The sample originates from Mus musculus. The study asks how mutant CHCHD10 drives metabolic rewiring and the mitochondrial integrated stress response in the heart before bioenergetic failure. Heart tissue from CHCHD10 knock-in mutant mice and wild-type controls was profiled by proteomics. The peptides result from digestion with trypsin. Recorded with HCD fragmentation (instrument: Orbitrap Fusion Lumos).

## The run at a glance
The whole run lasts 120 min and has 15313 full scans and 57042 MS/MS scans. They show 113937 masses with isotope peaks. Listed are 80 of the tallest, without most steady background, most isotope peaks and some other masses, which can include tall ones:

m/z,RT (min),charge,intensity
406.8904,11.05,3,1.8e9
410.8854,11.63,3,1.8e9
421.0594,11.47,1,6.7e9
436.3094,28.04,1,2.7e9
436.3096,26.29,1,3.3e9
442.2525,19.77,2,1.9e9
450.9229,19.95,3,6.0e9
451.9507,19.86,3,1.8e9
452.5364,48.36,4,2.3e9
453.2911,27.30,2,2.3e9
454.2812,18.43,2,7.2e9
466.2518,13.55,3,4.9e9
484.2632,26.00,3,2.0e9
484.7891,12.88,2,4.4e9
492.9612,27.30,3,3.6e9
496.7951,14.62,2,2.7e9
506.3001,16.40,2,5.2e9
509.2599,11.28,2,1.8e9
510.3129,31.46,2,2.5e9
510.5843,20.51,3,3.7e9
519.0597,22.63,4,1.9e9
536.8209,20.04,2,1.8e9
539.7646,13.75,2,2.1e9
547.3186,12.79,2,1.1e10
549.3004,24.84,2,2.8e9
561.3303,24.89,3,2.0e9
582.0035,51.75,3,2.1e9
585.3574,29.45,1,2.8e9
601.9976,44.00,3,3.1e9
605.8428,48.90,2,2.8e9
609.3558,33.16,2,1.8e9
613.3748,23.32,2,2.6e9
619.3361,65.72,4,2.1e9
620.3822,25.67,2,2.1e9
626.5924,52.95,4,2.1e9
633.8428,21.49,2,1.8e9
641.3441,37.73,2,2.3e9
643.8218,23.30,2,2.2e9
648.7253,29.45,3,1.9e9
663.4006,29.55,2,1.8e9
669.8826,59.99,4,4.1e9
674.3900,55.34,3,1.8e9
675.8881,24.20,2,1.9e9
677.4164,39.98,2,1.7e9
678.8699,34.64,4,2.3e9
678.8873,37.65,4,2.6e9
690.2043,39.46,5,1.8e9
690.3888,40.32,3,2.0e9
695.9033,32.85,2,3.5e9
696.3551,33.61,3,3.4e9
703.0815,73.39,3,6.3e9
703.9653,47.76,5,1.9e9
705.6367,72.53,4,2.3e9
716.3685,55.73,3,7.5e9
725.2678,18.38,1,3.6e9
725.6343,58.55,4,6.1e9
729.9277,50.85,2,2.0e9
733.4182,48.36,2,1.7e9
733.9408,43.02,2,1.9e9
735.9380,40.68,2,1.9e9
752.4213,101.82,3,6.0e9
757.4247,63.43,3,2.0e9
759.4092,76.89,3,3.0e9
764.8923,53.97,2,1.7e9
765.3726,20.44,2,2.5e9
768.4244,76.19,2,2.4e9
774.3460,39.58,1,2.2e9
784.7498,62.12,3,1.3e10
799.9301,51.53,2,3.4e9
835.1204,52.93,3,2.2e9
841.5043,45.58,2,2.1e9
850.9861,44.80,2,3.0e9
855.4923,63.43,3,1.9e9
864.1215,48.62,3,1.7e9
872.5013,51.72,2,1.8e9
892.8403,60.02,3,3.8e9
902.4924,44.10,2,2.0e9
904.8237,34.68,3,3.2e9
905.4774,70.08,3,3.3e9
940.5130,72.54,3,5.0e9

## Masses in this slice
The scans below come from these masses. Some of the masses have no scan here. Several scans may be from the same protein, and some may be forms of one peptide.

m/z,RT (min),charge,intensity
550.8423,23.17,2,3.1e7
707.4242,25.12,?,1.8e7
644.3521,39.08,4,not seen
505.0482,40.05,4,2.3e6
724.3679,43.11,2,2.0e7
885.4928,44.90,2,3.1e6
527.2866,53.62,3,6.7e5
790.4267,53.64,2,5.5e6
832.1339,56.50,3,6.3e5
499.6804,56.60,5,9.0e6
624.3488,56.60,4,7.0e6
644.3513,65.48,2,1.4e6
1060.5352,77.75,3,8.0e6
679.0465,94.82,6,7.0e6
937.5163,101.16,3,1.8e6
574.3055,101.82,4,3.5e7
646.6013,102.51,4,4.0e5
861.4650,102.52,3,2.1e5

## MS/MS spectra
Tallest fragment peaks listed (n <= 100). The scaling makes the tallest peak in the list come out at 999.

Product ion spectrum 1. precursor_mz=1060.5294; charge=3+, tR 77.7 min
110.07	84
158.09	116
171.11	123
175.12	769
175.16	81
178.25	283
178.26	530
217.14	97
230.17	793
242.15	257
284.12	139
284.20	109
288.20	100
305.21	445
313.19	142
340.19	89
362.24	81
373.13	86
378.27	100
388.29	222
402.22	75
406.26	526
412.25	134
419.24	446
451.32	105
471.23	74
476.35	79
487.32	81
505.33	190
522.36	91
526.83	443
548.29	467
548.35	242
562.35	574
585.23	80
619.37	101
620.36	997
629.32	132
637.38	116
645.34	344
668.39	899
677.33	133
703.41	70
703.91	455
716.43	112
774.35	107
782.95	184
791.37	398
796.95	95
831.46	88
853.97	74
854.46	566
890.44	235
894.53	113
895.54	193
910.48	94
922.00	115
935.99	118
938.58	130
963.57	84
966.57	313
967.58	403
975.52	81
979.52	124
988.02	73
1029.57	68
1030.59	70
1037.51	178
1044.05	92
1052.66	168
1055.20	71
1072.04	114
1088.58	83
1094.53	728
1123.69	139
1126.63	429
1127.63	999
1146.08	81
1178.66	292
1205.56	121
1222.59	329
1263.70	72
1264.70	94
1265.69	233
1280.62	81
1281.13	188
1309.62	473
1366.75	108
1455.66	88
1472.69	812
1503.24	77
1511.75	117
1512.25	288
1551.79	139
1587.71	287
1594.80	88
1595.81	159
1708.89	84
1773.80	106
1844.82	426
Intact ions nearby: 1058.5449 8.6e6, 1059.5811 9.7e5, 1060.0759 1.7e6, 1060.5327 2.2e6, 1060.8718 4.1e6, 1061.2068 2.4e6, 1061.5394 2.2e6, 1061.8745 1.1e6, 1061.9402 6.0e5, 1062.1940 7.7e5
Interpreted peaks: 158.09 -> y1-NH3 | 175.12 -> y1 | 284.12 -> internal-APD | 288.20 -> y2 | 305.21 -> intact tag | 373.13 -> internal-NEE | 378.27 -> a1 | 402.22 -> y3-NH3 | 406.26 -> b1 | 419.24 -> y3 | 487.32 -> b2-H2O | 505.33 -> b2 | 526.83 -> b4(2+) | 548.29 -> y4 | 562.35 -> b5(2+) | 585.23 -> internal-PDAWD | 620.36 -> b3 | 668.39 -> b7(2+) | 677.33 -> y5 | 703.91 -> b8(2+) | 716.43 -> internal-DK[TMTpro]AP | 774.35 -> y6-NH3 | 791.37 -> y6 | 796.95 -> b9(2+) | 854.46 -> b10(2+) | 890.44 -> y7 | 935.99 -> b11(2+) | 979.52 -> b12(2+) | 1037.51 -> y8 | 1052.66 -> b4 | 1072.04 -> b14(2+) | 1094.53 -> y9 | 1123.69 -> b5 | 1205.56 -> y10-NH3 | 1222.59 -> y10 | 1280.62 -> y19(2+) | 1281.13 -> y19(2+) iso1 | 1309.62 -> y11 | 1455.66 -> y12-NH3 | 1472.69 -> y12 | 1503.24 -> b21(2+) | 1587.71 -> y13 | 1773.80 -> y14 | 1844.82 -> y15
Ranking:
* [TMTpro]-TVDK[TMTpro]APDAWDYSQGFVNEEMIR, probability 90%
Source protein: NADH-cytochrome b5 reductase 3 (Cyb5r3, Q9DCN2)

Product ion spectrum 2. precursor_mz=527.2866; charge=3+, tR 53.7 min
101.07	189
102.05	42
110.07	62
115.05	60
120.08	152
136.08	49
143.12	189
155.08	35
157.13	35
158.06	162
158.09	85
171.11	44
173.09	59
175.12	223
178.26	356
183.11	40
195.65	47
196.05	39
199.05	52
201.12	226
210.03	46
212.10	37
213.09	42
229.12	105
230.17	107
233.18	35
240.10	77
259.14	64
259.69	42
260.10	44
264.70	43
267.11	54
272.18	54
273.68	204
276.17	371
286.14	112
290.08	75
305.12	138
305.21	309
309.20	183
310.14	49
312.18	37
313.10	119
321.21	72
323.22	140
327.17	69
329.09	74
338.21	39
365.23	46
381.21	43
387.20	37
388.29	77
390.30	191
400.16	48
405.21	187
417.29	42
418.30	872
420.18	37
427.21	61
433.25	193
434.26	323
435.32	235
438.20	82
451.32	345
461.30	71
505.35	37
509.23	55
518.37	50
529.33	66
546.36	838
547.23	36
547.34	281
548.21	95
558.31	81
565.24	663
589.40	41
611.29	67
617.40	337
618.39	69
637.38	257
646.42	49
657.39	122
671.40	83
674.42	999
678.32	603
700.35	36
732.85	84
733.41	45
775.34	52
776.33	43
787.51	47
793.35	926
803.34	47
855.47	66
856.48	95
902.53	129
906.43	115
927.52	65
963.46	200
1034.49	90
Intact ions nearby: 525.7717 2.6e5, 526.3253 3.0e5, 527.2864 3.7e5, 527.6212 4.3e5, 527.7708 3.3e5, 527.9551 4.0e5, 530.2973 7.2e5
Interpreted peaks: 101.07 -> immonium Q | 102.05 -> immonium E | 143.12 -> internal-GI-CO | 158.09 -> y1-NH3 | 171.11 -> internal-GI | 175.12 -> y1 | 201.12 -> internal-ID-CO | 229.12 -> internal-ID | 259.14 -> y2-NH3 | 276.17 -> y2 | 286.14 -> internal-GID | 290.08 -> internal-C[Carbamidomethyl]E | 305.21 -> intact tag | 387.20 -> y3-H2O | 390.30 -> a1 | 405.21 -> y3 | 418.30 -> b1 | 509.23 -> y9-NH3(2+) | 518.37 -> a2 | 529.33 -> b2-NH3 | 546.36 -> b2 | 547.23 -> y4-H2O | 548.21 -> y4-NH3 | 565.24 -> y4 | 589.40 -> a3 | 617.40 -> b3 | 646.42 -> a4 | 657.39 -> b4-NH3 | 674.42 -> b4 | 678.32 -> y5 | 775.34 -> y6-H2O | 776.33 -> y6-NH3 | 787.51 -> b5 | 793.35 -> y6 | 902.53 -> b6 | 906.43 -> y7 | 963.46 -> y8 | 1034.49 -> y9
Ranking:
* [TMTpro]-LQAGIDLC[Carbamidomethyl]ETR, probability 99%
Source protein: Isoaspartyl peptidase/L-asparaginase (Asrgl1, Q8C0M9)

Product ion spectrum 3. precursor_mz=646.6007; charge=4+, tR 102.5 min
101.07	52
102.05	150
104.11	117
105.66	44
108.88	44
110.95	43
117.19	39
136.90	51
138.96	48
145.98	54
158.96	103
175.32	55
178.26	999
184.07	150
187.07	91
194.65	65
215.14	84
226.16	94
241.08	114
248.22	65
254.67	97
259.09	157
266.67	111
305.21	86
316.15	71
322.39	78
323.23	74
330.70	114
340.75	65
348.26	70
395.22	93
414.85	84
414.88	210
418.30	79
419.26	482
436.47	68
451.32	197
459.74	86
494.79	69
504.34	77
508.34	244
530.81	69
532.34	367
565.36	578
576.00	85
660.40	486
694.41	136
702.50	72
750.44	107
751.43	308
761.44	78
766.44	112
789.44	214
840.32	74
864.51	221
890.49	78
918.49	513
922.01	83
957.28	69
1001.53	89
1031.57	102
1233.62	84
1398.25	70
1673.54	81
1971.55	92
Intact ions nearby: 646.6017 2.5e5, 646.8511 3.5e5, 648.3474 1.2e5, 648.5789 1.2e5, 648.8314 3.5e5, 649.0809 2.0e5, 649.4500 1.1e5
Interpreted peaks: 101.07 -> immonium Q | 102.05 -> immonium E | 187.07 -> internal-EG | 215.14 -> internal-LT | 226.16 -> y1(2+) | 241.08 -> internal-Q[Deamidated]E-H2O | 254.67 -> y2(2+) | 259.09 -> internal-Q[Deamidated]E | 305.21 -> intact tag | 316.15 -> internal-ISD | 419.26 -> b1 | 451.32 -> y1 | 494.79 -> y7-H2O(2+) | 504.34 -> a2 | 508.34 -> y2 | 532.34 -> b2 | 565.36 -> y3 | 660.40 -> b3 | 694.41 -> y4 | 789.44 -> b4 | 890.49 -> a5 | 918.49 -> b5 | 1031.57 -> b6 | 1233.62 -> b8
Ranking:
* [TMTpro]-NLQQ[Deamidated]EISDLTEQIAEGGK[TMTpro] at M+1, probability 80%
* none of these, probability 20%
Source protein: Myosin-4 (Myh4, Q5SX39) (or a close relative), if the peptide is right

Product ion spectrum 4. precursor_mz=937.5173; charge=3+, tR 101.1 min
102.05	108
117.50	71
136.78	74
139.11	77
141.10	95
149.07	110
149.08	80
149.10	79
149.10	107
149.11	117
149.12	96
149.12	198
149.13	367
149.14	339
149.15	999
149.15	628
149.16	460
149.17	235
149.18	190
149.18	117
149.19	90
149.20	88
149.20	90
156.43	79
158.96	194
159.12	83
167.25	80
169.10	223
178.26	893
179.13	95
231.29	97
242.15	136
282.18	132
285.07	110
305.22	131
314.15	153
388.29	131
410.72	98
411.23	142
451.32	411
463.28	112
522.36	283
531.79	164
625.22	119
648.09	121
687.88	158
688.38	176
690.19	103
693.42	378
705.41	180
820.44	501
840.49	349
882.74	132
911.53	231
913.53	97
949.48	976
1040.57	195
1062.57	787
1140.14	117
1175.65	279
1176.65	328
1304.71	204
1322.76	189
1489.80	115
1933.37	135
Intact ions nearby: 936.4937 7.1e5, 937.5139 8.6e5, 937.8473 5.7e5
Interpreted peaks: 102.05 -> immonium E | 305.22 -> intact tag | 451.32 -> y1 | 463.28 -> b2 | 522.36 -> y2 | 693.42 -> y4 | 705.41 -> b4 | 820.44 -> b5 | 840.49 -> y5 | 911.53 -> y6 | 949.48 -> b6 | 1040.57 -> y7 | 1062.57 -> b7 | 1175.65 -> b8 | 1176.65 -> b8 iso1
Ranking:
* [TMTpro]-GTLEDQ[Deamidated]IISANPLLEAFGNAK[TMTpro], probability 99%
Source protein: Myosin-4 (Myh4, Q5SX39) (or a close relative)

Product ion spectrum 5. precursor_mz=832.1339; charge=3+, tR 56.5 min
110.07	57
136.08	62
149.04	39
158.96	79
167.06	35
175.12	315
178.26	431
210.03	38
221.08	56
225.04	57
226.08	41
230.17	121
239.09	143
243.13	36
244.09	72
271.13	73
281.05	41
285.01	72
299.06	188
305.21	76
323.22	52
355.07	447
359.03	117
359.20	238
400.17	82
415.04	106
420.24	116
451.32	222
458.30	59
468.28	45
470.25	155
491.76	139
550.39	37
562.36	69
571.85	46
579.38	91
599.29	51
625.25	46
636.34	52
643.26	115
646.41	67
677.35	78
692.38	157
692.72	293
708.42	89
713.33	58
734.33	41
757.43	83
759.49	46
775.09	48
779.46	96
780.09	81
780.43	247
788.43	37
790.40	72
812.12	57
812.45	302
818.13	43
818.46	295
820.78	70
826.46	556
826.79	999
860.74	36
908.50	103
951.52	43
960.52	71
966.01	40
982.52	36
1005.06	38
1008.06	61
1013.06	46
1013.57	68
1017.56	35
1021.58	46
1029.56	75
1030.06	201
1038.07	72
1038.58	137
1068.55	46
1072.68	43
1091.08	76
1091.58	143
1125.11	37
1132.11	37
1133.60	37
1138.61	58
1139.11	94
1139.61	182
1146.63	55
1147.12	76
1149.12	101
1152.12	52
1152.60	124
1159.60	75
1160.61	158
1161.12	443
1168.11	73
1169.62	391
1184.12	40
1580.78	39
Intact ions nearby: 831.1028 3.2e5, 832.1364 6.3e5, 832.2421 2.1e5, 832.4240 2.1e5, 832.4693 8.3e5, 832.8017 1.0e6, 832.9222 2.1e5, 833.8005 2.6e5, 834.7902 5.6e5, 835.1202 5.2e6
Interpreted peaks: 110.07 -> immonium H | 175.12 -> y1 | 305.21 -> intact tag | 420.24 -> b1 | 458.30 -> b5(2+) | 470.25 -> y4 | 491.76 -> y8(2+) | 599.29 -> y5 | 646.41 -> b3 | 677.35 -> y11(2+) | 692.38 -> y17(3+) | 692.72 -> y17(3+) iso1 | 713.33 -> y6 | 759.49 -> b4 | 790.40 -> y13(2+) | 826.46 -> prec-NH3(3+) | 826.79 -> prec-NH3(3+) iso1 | 982.52 -> y8 | 1013.06 -> b14(2+) | 1029.56 -> y17-NH3(2+) | 1038.07 -> y17(2+) | 1125.11 -> b16(2+) | 1152.12 -> b17-NH3(2+) | 1160.61 -> b17(2+)
Ranking:
* [TMTpro]-DILLRPELEELRNEHSAR, probability 99%
Source protein: NADH-cytochrome b5 reductase 3 (Cyb5r3, Q9DCN2)

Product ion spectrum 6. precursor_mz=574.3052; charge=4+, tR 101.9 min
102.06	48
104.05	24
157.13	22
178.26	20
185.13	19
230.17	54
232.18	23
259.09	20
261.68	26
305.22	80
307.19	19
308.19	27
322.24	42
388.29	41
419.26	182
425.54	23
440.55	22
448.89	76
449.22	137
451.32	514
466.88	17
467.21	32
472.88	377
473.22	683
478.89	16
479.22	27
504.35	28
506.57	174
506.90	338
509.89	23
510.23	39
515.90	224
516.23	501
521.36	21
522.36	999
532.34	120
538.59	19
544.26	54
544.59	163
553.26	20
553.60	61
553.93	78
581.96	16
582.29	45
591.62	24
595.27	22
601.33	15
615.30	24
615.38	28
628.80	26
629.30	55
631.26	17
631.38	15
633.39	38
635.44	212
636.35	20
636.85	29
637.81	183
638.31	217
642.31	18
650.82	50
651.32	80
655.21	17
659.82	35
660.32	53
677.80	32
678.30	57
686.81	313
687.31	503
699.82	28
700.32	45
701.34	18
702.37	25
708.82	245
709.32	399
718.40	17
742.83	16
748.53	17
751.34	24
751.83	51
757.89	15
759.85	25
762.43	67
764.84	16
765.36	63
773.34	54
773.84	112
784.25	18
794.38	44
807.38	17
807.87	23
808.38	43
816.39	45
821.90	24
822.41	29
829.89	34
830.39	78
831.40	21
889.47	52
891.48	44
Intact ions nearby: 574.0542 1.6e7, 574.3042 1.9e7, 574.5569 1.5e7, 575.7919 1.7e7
Interpreted peaks: 102.06 -> immonium E | 104.05 -> immonium M | 261.68 -> y2(2+) | 305.22 -> intact tag | 419.26 -> b1 | 451.32 -> y1 | 504.35 -> a2 | 522.36 -> y2 | 532.34 -> b2 | 615.38 -> b3-H2O | 633.39 -> b3 | 635.44 -> y3 | 757.89 -> y11-H2O(2+) | 762.43 -> b4 | 822.41 -> y12-H2O(2+) | 831.40 -> y12(2+) | 891.48 -> b5
Ranking:
* [TMTpro]-NLTEEM[Oxidation]AGLDENIAK[TMTpro] plus a sodium ion in place of a proton (+21.982 Da), site not determined, probability 90%
Source protein: Myosin-4 (Myh4, Q5SX39) (or a close relative)

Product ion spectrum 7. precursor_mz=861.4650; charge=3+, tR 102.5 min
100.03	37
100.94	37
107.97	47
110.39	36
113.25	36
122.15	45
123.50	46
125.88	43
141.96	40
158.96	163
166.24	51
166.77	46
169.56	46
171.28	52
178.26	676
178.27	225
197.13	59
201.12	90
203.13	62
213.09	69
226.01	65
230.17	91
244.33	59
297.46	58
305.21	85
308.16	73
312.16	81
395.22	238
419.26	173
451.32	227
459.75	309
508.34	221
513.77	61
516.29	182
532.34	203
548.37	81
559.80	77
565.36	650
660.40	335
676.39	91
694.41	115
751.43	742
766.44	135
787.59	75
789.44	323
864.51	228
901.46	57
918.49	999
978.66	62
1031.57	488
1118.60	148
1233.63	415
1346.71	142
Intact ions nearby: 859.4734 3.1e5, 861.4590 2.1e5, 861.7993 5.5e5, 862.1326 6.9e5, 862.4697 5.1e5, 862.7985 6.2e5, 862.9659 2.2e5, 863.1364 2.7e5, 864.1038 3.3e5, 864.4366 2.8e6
Interpreted peaks: 201.12 -> internal-IS | 305.21 -> intact tag | 419.26 -> b1 | 451.32 -> y1 | 508.34 -> y2 | 532.34 -> b2 | 559.80 -> y8-NH3(2+) | 565.36 -> y3 | 660.40 -> b3 | 676.39 -> y4-H2O | 694.41 -> y4 | 789.44 -> b4 | 901.46 -> b5-NH3 | 918.49 -> b5 | 1031.57 -> b6 | 1118.60 -> b7 | 1233.63 -> b8 | 1346.71 -> b9
Ranking:
* [TMTpro]-NLQQ[Deamidated]EISDLTEQIAEGGK[TMTpro], probability 98%
Source protein: Myosin-4 (Myh4, Q5SX39) (or a close relative)

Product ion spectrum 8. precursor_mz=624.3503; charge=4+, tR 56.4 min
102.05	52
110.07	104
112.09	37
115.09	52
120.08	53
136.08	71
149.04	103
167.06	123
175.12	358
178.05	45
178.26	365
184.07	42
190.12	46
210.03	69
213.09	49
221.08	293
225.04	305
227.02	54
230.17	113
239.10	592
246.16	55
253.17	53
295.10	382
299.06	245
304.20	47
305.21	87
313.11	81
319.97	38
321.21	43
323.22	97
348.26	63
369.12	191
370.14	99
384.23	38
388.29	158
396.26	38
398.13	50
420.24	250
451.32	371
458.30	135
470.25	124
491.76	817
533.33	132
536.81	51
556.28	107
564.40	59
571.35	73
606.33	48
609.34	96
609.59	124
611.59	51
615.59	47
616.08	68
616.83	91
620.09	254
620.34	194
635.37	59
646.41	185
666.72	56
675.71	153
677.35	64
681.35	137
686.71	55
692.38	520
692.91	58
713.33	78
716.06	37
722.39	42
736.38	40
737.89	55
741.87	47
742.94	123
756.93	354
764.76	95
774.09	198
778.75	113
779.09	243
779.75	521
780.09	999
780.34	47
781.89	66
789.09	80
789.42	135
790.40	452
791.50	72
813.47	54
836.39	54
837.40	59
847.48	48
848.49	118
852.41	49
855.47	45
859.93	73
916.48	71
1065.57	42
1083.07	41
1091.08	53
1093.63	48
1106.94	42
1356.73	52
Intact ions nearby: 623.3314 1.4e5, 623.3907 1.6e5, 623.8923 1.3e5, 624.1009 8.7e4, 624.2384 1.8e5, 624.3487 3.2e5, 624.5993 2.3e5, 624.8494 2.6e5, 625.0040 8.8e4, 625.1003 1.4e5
Same neutral mass as scan 5, at another charge and at about the same time. The peaks in common include scan 5's b5(2+), y1, y4, y6, y8(2+), y11(2+), y13(2+) and y17(3+).
Interpreted peaks: 102.05 -> immonium E | 110.07 -> immonium H | 112.09 -> immonium R-NH3 | 175.12 -> y1 | 246.16 -> y2 | 305.21 -> intact tag | 420.24 -> b1 | 458.30 -> b5(2+) | 470.25 -> y4 | 491.76 -> y8(2+) | 533.33 -> b2 | 556.28 -> y9(2+) | 571.35 -> b7(2+) | 620.09 -> prec-NH3(4+) | 620.34 -> prec-NH3(4+) iso1 | 646.41 -> b3 | 675.71 -> b14(3+) | 677.35 -> y11(2+) | 692.38 -> y17(3+) | 713.33 -> y6 | 741.87 -> y12(2+) | 756.93 -> b10(2+) | 774.09 -> b17(3+) | 781.89 -> y13-NH3(2+) | 790.40 -> y13(2+) | 813.47 -> b11(2+) | 852.41 -> y7-NH3 | 859.93 -> y14-NH3(2+) | 916.48 -> y15-NH3(2+)
Ranking:
* [TMTpro]-DILLRPELEELRNEHSAR, probability 99%
Source protein: NADH-cytochrome b5 reductase 3 (Cyb5r3, Q9DCN2)

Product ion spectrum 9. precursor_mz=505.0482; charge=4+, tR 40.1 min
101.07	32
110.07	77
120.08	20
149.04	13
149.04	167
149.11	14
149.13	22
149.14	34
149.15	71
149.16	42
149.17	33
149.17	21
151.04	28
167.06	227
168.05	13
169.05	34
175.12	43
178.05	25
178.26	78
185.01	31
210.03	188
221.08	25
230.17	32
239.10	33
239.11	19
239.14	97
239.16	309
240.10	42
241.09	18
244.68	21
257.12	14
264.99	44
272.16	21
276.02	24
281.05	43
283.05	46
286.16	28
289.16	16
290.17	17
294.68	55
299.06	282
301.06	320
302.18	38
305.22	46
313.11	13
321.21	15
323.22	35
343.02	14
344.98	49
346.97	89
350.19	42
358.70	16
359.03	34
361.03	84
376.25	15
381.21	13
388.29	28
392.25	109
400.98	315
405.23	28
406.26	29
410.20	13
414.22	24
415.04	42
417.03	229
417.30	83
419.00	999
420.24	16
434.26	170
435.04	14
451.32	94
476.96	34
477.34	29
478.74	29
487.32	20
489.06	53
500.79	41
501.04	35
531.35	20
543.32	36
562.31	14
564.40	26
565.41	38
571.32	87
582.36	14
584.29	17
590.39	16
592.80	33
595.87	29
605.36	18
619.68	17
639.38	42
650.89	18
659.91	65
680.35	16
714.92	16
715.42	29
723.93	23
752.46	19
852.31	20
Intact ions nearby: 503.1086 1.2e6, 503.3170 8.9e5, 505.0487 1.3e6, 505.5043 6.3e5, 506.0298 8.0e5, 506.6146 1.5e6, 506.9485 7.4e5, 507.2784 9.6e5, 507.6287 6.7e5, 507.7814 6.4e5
Interpreted peaks: 101.07 -> immonium Q | 110.07 -> immonium H | 175.12 -> y1 | 286.16 -> b2(2+) | 305.22 -> intact tag | 350.19 -> b3(2+) | 406.26 -> a1 | 414.22 -> b4(2+) | 417.30 -> y4(2+) | 434.26 -> b1 | 478.74 -> b5(2+) | 500.79 -> prec-NH3(4+) | 501.04 -> prec-NH3(4+) iso1 | 531.35 -> y6(2+) | 543.32 -> a2 | 571.32 -> b2 | 584.29 -> b7-NH3(2+) | 590.39 -> y2-NH3 | 592.80 -> b7(2+) | 595.87 -> y7(2+) | 650.89 -> y8-H2O(2+) | 659.91 -> y8(2+) | 714.92 -> y9-H2O(2+) | 715.42 -> y9-NH3(2+) | 723.93 -> y9(2+)
Ranking:
* [TMTpro]-EHQQELDILK[TMTpro]R, probability 99%
Source protein: Golgin subfamily A member 4 (Golga4, Q91VW5)

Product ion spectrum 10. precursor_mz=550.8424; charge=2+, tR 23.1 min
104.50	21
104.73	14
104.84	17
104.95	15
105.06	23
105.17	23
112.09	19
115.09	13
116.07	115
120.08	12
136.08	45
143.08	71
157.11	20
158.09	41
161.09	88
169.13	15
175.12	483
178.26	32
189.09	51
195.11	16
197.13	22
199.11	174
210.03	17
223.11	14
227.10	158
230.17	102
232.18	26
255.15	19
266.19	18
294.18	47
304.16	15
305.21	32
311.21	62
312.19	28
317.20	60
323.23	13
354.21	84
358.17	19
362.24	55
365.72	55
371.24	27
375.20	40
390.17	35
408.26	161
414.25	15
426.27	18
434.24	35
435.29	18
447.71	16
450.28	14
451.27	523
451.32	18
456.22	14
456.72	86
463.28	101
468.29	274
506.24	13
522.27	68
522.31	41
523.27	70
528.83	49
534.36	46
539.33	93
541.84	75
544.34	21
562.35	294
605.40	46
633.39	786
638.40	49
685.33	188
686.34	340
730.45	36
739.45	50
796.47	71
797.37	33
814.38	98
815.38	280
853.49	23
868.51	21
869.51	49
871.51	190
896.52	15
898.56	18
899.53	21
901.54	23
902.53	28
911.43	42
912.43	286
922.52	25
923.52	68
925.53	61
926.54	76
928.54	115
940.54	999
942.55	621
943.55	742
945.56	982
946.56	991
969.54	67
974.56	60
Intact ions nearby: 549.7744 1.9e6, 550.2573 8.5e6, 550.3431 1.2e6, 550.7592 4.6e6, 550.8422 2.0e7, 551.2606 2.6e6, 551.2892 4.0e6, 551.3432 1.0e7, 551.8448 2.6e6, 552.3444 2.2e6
Interpreted peaks: 112.09 -> immonium R-NH3 | 157.11 -> y1-H2O | 158.09 -> y1-NH3 | 175.12 -> y1 | 294.18 -> internal-PPV | 305.21 -> intact tag | 354.21 -> y3-NH3 | 362.24 -> b1 | 371.24 -> y3 | 435.29 -> a2 | 450.28 -> y4-H2O | 451.27 -> y4-NH3 | 463.28 -> b2 | 468.29 -> y4 | 522.31 -> y5-NH3 | 534.36 -> a3 | 539.33 -> y5 | 541.84 -> prec-H2O(2+) | 544.34 -> b3-H2O | 562.35 -> b3 | 605.40 -> a4 | 633.39 -> b4 | 638.40 -> y6 | 730.45 -> b5 | 739.45 -> y7
Ranking:
* [TMTpro]-GTVAPPVR, probability 99%
Source protein: Isoaspartyl peptidase/L-asparaginase (Asrgl1, Q8C0M9)

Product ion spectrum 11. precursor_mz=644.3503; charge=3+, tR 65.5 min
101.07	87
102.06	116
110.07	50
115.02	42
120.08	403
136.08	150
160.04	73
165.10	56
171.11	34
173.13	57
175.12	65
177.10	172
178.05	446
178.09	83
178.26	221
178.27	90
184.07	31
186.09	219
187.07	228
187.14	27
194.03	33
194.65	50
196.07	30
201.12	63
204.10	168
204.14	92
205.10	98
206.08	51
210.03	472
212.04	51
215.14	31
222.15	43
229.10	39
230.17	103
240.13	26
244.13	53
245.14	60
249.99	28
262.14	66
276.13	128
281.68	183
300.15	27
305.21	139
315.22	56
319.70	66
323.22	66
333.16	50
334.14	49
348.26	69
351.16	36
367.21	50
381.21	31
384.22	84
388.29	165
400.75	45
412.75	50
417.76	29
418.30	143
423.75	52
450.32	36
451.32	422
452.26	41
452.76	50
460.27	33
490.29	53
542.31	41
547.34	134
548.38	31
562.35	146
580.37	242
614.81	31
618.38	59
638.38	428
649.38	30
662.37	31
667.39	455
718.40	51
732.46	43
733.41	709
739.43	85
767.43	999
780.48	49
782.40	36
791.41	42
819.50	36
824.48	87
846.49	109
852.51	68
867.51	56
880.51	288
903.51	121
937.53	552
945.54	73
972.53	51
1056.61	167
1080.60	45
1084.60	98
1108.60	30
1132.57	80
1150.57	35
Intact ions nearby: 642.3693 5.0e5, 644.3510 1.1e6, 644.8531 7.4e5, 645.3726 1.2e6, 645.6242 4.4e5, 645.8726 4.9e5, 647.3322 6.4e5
Interpreted peaks: 102.06 -> immonium E | 281.68 -> y2-H2O(2+) | 300.15 -> internal-ADL | 305.21 -> intact tag | 418.30 -> b1 | 451.32 -> y1 | 547.34 -> b2 | 562.35 -> y2-H2O | 580.37 -> y2 | 618.38 -> b3 | 649.38 -> y3-H2O | 667.39 -> y3 | 733.41 -> b4 | 780.48 -> y4 | 846.49 -> b5 | 867.51 -> y5 | 903.51 -> b6 | 1132.57 -> b8-H2O | 1150.57 -> b8
Ranking:
* [TMTpro]-LEADLGC[Carbamidomethyl]SLSEK[TMTpro] at M+1, probability 90%
Source protein: Golgin subfamily A member 4 (Golga4, Q91VW5)

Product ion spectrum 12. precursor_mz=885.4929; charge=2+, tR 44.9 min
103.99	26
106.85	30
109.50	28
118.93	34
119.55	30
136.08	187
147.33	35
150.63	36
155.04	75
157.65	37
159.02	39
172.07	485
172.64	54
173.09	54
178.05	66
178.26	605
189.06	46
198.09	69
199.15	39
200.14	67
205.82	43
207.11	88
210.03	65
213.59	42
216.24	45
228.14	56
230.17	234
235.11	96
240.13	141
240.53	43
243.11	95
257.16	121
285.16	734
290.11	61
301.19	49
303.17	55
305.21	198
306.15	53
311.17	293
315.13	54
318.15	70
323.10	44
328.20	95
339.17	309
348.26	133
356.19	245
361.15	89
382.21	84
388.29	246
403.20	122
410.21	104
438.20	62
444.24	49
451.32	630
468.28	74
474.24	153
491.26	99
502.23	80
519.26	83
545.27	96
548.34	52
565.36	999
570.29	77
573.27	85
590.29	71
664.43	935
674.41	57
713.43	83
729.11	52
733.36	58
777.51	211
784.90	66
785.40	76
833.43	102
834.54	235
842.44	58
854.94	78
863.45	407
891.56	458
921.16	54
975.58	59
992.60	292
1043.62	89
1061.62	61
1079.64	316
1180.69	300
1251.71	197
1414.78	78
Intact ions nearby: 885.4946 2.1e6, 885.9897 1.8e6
Interpreted peaks: 136.08 -> immonium Y | 155.04 -> b2-NH3 | 172.07 -> b2 | 173.09 -> internal-AT | 200.14 -> internal-NL-CO | 207.11 -> internal-AY-CO | 228.14 -> internal-NL | 235.11 -> internal-AY | 257.16 -> a3 | 285.16 -> b3 | 305.21 -> intact tag | 306.15 -> internal-AYA | 328.20 -> a4 | 339.17 -> b4-NH3 | 356.19 -> b4 | 451.32 -> y1 | 491.26 -> a5 | 502.23 -> b5-NH3 | 519.26 -> b5 | 548.34 -> y2-NH3 | 565.36 -> y2 | 573.27 -> b6-NH3 | 590.29 -> b6 | 664.43 -> y3 | 777.51 -> y4 | 834.54 -> y5 | 891.56 -> y6 | 975.58 -> y7-NH3 | 992.60 -> y7 | 1061.62 -> y8-H2O | 1079.64 -> y8 | 1180.69 -> y9 | 1251.71 -> y10 | 1414.78 -> y11
Ranking:
* GNLAYATSTGGIVNK[TMTpro], probability 99%
Source protein: Isoaspartyl peptidase/L-asparaginase (Asrgl1, Q8C0M9)

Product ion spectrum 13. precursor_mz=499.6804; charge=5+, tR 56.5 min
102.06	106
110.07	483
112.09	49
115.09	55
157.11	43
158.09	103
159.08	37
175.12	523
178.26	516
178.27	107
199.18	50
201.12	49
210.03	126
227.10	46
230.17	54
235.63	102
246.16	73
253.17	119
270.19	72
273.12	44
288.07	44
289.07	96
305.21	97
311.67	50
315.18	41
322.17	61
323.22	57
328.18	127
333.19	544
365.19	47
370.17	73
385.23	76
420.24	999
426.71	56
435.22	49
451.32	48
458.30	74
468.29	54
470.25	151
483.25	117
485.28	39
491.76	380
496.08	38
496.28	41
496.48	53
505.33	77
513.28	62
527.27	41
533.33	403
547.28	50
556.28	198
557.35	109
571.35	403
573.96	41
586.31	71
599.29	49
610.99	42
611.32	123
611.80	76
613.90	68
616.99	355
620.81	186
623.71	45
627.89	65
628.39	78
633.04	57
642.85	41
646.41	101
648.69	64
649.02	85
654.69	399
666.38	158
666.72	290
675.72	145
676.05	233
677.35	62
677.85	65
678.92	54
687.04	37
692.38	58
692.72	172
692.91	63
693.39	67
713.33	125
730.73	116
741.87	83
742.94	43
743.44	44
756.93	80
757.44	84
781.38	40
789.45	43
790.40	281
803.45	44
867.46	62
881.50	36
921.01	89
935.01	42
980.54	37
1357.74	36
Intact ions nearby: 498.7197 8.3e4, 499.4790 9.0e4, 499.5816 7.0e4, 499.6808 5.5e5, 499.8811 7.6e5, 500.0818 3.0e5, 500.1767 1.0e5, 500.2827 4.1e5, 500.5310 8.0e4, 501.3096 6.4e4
Same neutral mass as scan 8, in a different charge state and at about the same time. The peaks in common include that scan's y4, y6, y8(2+), y9(2+), y11(2+), y12(2+), y13(2+) and y17(3+).
Interpreted peaks: 102.06 -> immonium E | 110.07 -> immonium H | 112.09 -> immonium R-NH3 | 157.11 -> y1-H2O | 158.09 -> y1-NH3 | 159.08 -> internal-SA | 175.12 -> y1 | 227.10 -> internal-PE | 235.63 -> y4(2+) | 246.16 -> y2 | 270.19 -> internal-LR | 305.21 -> intact tag | 315.18 -> y3-H2O | 328.18 -> y8(3+) | 333.19 -> y3 | 420.24 -> b1 | 426.71 -> y7-NH3(2+) | 435.22 -> y7(2+) | 458.30 -> b5(2+) | 470.25 -> y4 | 483.25 -> y8-NH3(2+) | 491.76 -> y8(2+) | 496.08 -> prec-H2O(5+) | 496.28 -> prec-H2O(5+) iso1 | 505.33 -> a2 | 513.28 -> internal-ELRN | 527.27 -> y13(3+) | 533.33 -> b2 | 547.28 -> y9-H2O(2+) | 556.28 -> y9(2+) | 571.35 -> b7(2+) | 599.29 -> y5 | 611.80 -> y10-H2O(2+) | 616.99 -> y15(3+) | 620.81 -> y10(2+) | 627.89 -> b8(2+) | 628.39 -> b3-H2O | 646.41 -> b3 | 654.69 -> y16(3+) | 675.72 -> b14(3+) | 676.05 -> b14(3+) iso1 | 677.35 -> y11(2+) | 677.85 -> y11(2+) iso1 | 692.38 -> y17(3+) | 713.33 -> y6 | 741.87 -> y12(2+) | 756.93 -> b10(2+) | 757.44 -> b10(2+) iso1 | 781.38 -> y13-H2O(2+) | 790.40 -> y13(2+)
Ranking:
* [TMTpro]-DILLRPELEELRNEHSAR, probability 99%
Source protein: NADH-cytochrome b5 reductase 3 (Cyb5r3, Q9DCN2)

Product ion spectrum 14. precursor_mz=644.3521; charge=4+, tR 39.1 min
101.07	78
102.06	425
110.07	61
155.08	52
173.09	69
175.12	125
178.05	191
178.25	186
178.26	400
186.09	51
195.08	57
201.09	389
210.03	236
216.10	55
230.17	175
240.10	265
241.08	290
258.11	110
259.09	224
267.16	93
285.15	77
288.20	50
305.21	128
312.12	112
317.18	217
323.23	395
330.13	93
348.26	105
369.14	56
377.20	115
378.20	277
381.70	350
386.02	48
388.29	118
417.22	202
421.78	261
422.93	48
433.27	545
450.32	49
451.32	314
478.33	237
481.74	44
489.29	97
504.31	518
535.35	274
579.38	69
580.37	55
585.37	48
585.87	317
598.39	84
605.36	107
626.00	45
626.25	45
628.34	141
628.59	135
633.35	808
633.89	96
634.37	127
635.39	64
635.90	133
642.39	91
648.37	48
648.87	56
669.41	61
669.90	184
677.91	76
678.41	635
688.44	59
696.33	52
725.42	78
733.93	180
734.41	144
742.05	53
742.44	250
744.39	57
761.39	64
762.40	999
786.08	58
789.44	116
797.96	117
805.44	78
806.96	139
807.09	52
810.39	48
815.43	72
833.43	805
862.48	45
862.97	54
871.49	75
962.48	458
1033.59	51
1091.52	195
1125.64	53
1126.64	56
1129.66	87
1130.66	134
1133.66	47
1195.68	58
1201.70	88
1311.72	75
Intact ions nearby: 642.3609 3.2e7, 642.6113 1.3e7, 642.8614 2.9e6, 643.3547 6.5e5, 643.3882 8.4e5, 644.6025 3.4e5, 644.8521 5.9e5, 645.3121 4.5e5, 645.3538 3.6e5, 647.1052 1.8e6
Interpreted peaks: 101.07 -> immonium Q | 102.06 -> immonium E | 175.12 -> y1 | 305.21 -> intact tag | 312.12 -> internal-AEE-H2O | 330.13 -> internal-AEE | 433.27 -> b1 | 504.31 -> b2 | 605.36 -> a3 | 633.35 -> b3 | 744.39 -> b4-H2O | 762.40 -> b4 | 805.44 -> a5 | 815.43 -> b5-H2O | 833.43 -> b5 | 962.48 -> b6 | 1091.52 -> b7
Ranking:
* [TMTpro]-QAEEAEEQSNVNLAK[TMTpro]FR at M+3, probability 95%
Source protein: Myosin-4 (Myh4, Q5SX39) (or a close relative)

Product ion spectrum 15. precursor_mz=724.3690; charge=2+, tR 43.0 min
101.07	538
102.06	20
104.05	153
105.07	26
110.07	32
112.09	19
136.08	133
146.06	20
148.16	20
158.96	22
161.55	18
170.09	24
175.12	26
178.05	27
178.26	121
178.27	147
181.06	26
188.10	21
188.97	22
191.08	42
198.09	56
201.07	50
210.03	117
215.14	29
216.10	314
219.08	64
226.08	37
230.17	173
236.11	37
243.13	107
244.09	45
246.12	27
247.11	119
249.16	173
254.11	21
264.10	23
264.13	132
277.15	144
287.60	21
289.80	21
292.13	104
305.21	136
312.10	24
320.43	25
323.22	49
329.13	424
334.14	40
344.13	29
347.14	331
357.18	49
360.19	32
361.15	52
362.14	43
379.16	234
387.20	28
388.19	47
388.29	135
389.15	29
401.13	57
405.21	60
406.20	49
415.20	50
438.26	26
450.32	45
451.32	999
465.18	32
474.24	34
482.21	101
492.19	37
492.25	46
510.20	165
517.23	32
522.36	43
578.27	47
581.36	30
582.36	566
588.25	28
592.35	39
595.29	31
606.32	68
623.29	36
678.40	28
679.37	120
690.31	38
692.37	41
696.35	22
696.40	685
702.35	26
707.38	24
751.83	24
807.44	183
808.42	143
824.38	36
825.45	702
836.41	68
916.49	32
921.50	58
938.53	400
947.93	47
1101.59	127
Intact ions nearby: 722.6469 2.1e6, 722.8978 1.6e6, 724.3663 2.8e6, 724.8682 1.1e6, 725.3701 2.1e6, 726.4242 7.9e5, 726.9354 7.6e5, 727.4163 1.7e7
Interpreted peaks: 101.07 -> immonium Q | 102.06 -> immonium E | 104.05 -> immonium M | 136.08 -> immonium Y | 188.10 -> internal-SQ-CO | 191.08 -> a2 | 198.09 -> internal-SQ-H2O | 201.07 -> b2-H2O | 215.14 -> internal-LE-CO | 216.10 -> internal-SQ | 219.08 -> b2 | 226.08 -> internal-EN-H2O | 243.13 -> internal-LE | 244.09 -> internal-EN | 249.16 -> internal-YL-CO | 264.13 -> internal-QY-CO | 277.15 -> internal-YL | 292.13 -> internal-QY | 305.21 -> intact tag | 329.13 -> b3-H2O | 347.14 -> b3 | 357.18 -> internal-LEN | 361.15 -> internal-SQY-H2O | 379.16 -> internal-SQY | 388.19 -> internal-YLE-H2O | 405.21 -> internal-QYL | 406.20 -> internal-YLE | 451.32 -> y1 | 482.21 -> a4 | 492.19 -> b4-H2O | 492.25 -> internal-SQYL | 510.20 -> b4 | 582.36 -> y2 | 595.29 -> a5 | 606.32 -> y7-H2O(2+) | 623.29 -> b5 | 678.40 -> y3-H2O | 679.37 -> y3-NH3 | 696.40 -> y3 | 807.44 -> y4-H2O | 808.42 -> y4-NH3 | 825.45 -> y4 | 921.50 -> y5-NH3 | 938.53 -> y5 | 1101.59 -> y6
Ranking:
* MSQYLENMK[TMTpro], probability 99%
Source protein: NADH-cytochrome b5 reductase 3 (Cyb5r3, Q9DCN2)

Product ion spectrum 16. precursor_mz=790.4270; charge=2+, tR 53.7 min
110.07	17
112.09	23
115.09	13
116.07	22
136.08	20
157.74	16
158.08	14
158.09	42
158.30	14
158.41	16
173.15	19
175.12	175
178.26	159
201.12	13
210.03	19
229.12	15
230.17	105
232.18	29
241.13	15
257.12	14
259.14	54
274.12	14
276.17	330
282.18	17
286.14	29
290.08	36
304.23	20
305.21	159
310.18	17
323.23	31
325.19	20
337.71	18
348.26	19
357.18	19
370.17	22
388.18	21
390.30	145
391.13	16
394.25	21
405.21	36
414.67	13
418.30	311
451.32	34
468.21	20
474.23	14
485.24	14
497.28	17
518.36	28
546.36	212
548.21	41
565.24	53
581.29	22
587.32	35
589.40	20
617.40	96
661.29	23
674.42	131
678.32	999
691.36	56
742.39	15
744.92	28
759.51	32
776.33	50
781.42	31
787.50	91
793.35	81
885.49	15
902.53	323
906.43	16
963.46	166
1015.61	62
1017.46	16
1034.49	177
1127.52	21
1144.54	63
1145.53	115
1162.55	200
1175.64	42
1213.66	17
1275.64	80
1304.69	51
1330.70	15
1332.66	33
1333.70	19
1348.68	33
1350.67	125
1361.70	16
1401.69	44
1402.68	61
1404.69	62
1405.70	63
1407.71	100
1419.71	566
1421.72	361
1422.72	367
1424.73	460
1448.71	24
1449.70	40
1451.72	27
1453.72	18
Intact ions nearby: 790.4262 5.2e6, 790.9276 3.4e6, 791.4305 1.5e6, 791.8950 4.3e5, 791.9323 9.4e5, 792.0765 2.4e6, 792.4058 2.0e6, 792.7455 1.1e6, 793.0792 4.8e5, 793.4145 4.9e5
The same neutral mass as scan 2, in a different charge state and at about the same time. The peaks in common include that scan's y2, y3, y4, y5, y6, y7, y8 and y9.
Interpreted peaks: 112.09 -> immonium R-NH3 | 158.09 -> y1-NH3 | 175.12 -> y1 | 201.12 -> internal-ID-CO | 229.12 -> internal-ID | 257.12 -> internal-QAG | 259.14 -> y2-NH3 | 274.12 -> internal-LC[Carbamidomethyl] | 276.17 -> y2 | 286.14 -> internal-GID | 290.08 -> internal-C[Carbamidomethyl]E | 305.21 -> intact tag | 357.18 -> internal-AGID | 388.18 -> y3-NH3 | 390.30 -> a1 | 391.13 -> internal-C[Carbamidomethyl]ET | 405.21 -> y3 | 418.30 -> b1 | 518.36 -> a2 | 546.36 -> b2 | 548.21 -> y4-NH3 | 565.24 -> y4 | 589.40 -> a3 | 617.40 -> b3 | 661.29 -> y5-NH3 | 674.42 -> b4 | 678.32 -> y5 | 759.51 -> a5 | 776.33 -> y6-NH3 | 781.42 -> prec-H2O(2+) | 787.50 -> b5 | 793.35 -> y6 | 885.49 -> b6-NH3 | 902.53 -> b6 | 906.43 -> y7 | 963.46 -> y8 | 1015.61 -> b7 | 1017.46 -> y9-NH3 | 1034.49 -> y9 | 1144.54 -> y10-H2O | 1145.53 -> y10-NH3 | 1162.55 -> y10 | 1175.64 -> b8 | 1304.69 -> b9
Ranking:
* [TMTpro]-LQAGIDLC[Carbamidomethyl]ETR, probability 99%
Source protein: Isoaspartyl peptidase/L-asparaginase (Asrgl1, Q8C0M9)

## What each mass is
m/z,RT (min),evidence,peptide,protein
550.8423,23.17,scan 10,[TMTpro]-GTVAPPVR,Asrgl1
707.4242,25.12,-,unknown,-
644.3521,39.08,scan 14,[TMTpro]-QAEEAEEQSNVNLAK[TMTpro]FR at M+3,Myh4 (or a close relative)
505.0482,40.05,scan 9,[TMTpro]-EHQQELDILK[TMTpro]R,Golga4
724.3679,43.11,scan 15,MSQYLENMK[TMTpro],Cyb5r3
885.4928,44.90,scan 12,GNLAYATSTGGIVNK[TMTpro],Asrgl1
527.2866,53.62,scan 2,[TMTpro]-LQAGIDLC[Carbamidomethyl]ETR,Asrgl1
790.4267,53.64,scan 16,[TMTpro]-LQAGIDLC[Carbamidomethyl]ETR,Asrgl1
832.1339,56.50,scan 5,[TMTpro]-DILLRPELEELRNEHSAR,Cyb5r3
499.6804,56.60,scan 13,[TMTpro]-DILLRPELEELRNEHSAR,Cyb5r3
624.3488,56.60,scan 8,[TMTpro]-DILLRPELEELRNEHSAR,Cyb5r3
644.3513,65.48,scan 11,[TMTpro]-LEADLGC[Carbamidomethyl]SLSEK[TMTpro] at M+1,Golga4
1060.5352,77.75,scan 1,[TMTpro]-TVDK[TMTpro]APDAWDYSQGFVNEEMIR,Cyb5r3
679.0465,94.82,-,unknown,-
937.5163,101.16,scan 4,[TMTpro]-GTLEDQ[Deamidated]IISANPLLEAFGNAK[TMTpro],Myh4 (or a close relative)
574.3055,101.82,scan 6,[TMTpro]-NLTEEM[Oxidation]AGLDENIAK[TMTpro] with a sodium ion in place of a proton (+21.982 Da) (unlocalised),Myh4 (or a close relative)
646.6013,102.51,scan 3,[TMTpro]-NLQQ[Deamidated]EISDLTEQIAEGGK[TMTpro] at M+1 (uncertain),"Myh4 (or a close relative), if the peptide is right"
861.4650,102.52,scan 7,[TMTpro]-NLQQ[Deamidated]EISDLTEQIAEGGK[TMTpro],Myh4 (or a close relative)

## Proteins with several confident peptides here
- Scans 1, 5, 8, 13 and 15: 3 peptides of NADH-cytochrome b5 reductase 3 (Cyb5r3, Q9DCN2). These scans cover residues 127-135, 215-232 and 238-259 of its 301 residues.
- Scans 2, 10, 12 and 16: 3 peptides of Isoaspartyl peptidase/L-asparaginase (Asrgl1, Q8C0M9). These scans cover residues 6-13, 195-209 and 310-320 of its 326 residues.
- Scans 4, 6, 7 and 14: 4 peptides of Myosin-4 (Myh4, Q5SX39). These scans cover residues 217-237, 981-995, 1508-1525 and 1885-1901 of its 1939 residues. Each could also come from a close relative. Scan 3 may belong here too.
- Scans 9 and 11: 2 peptides of Golgin subfamily A member 4 (Golga4, Q91VW5). These scans cover residues 1154-1165 and 1970-1980 of its 2238 residues.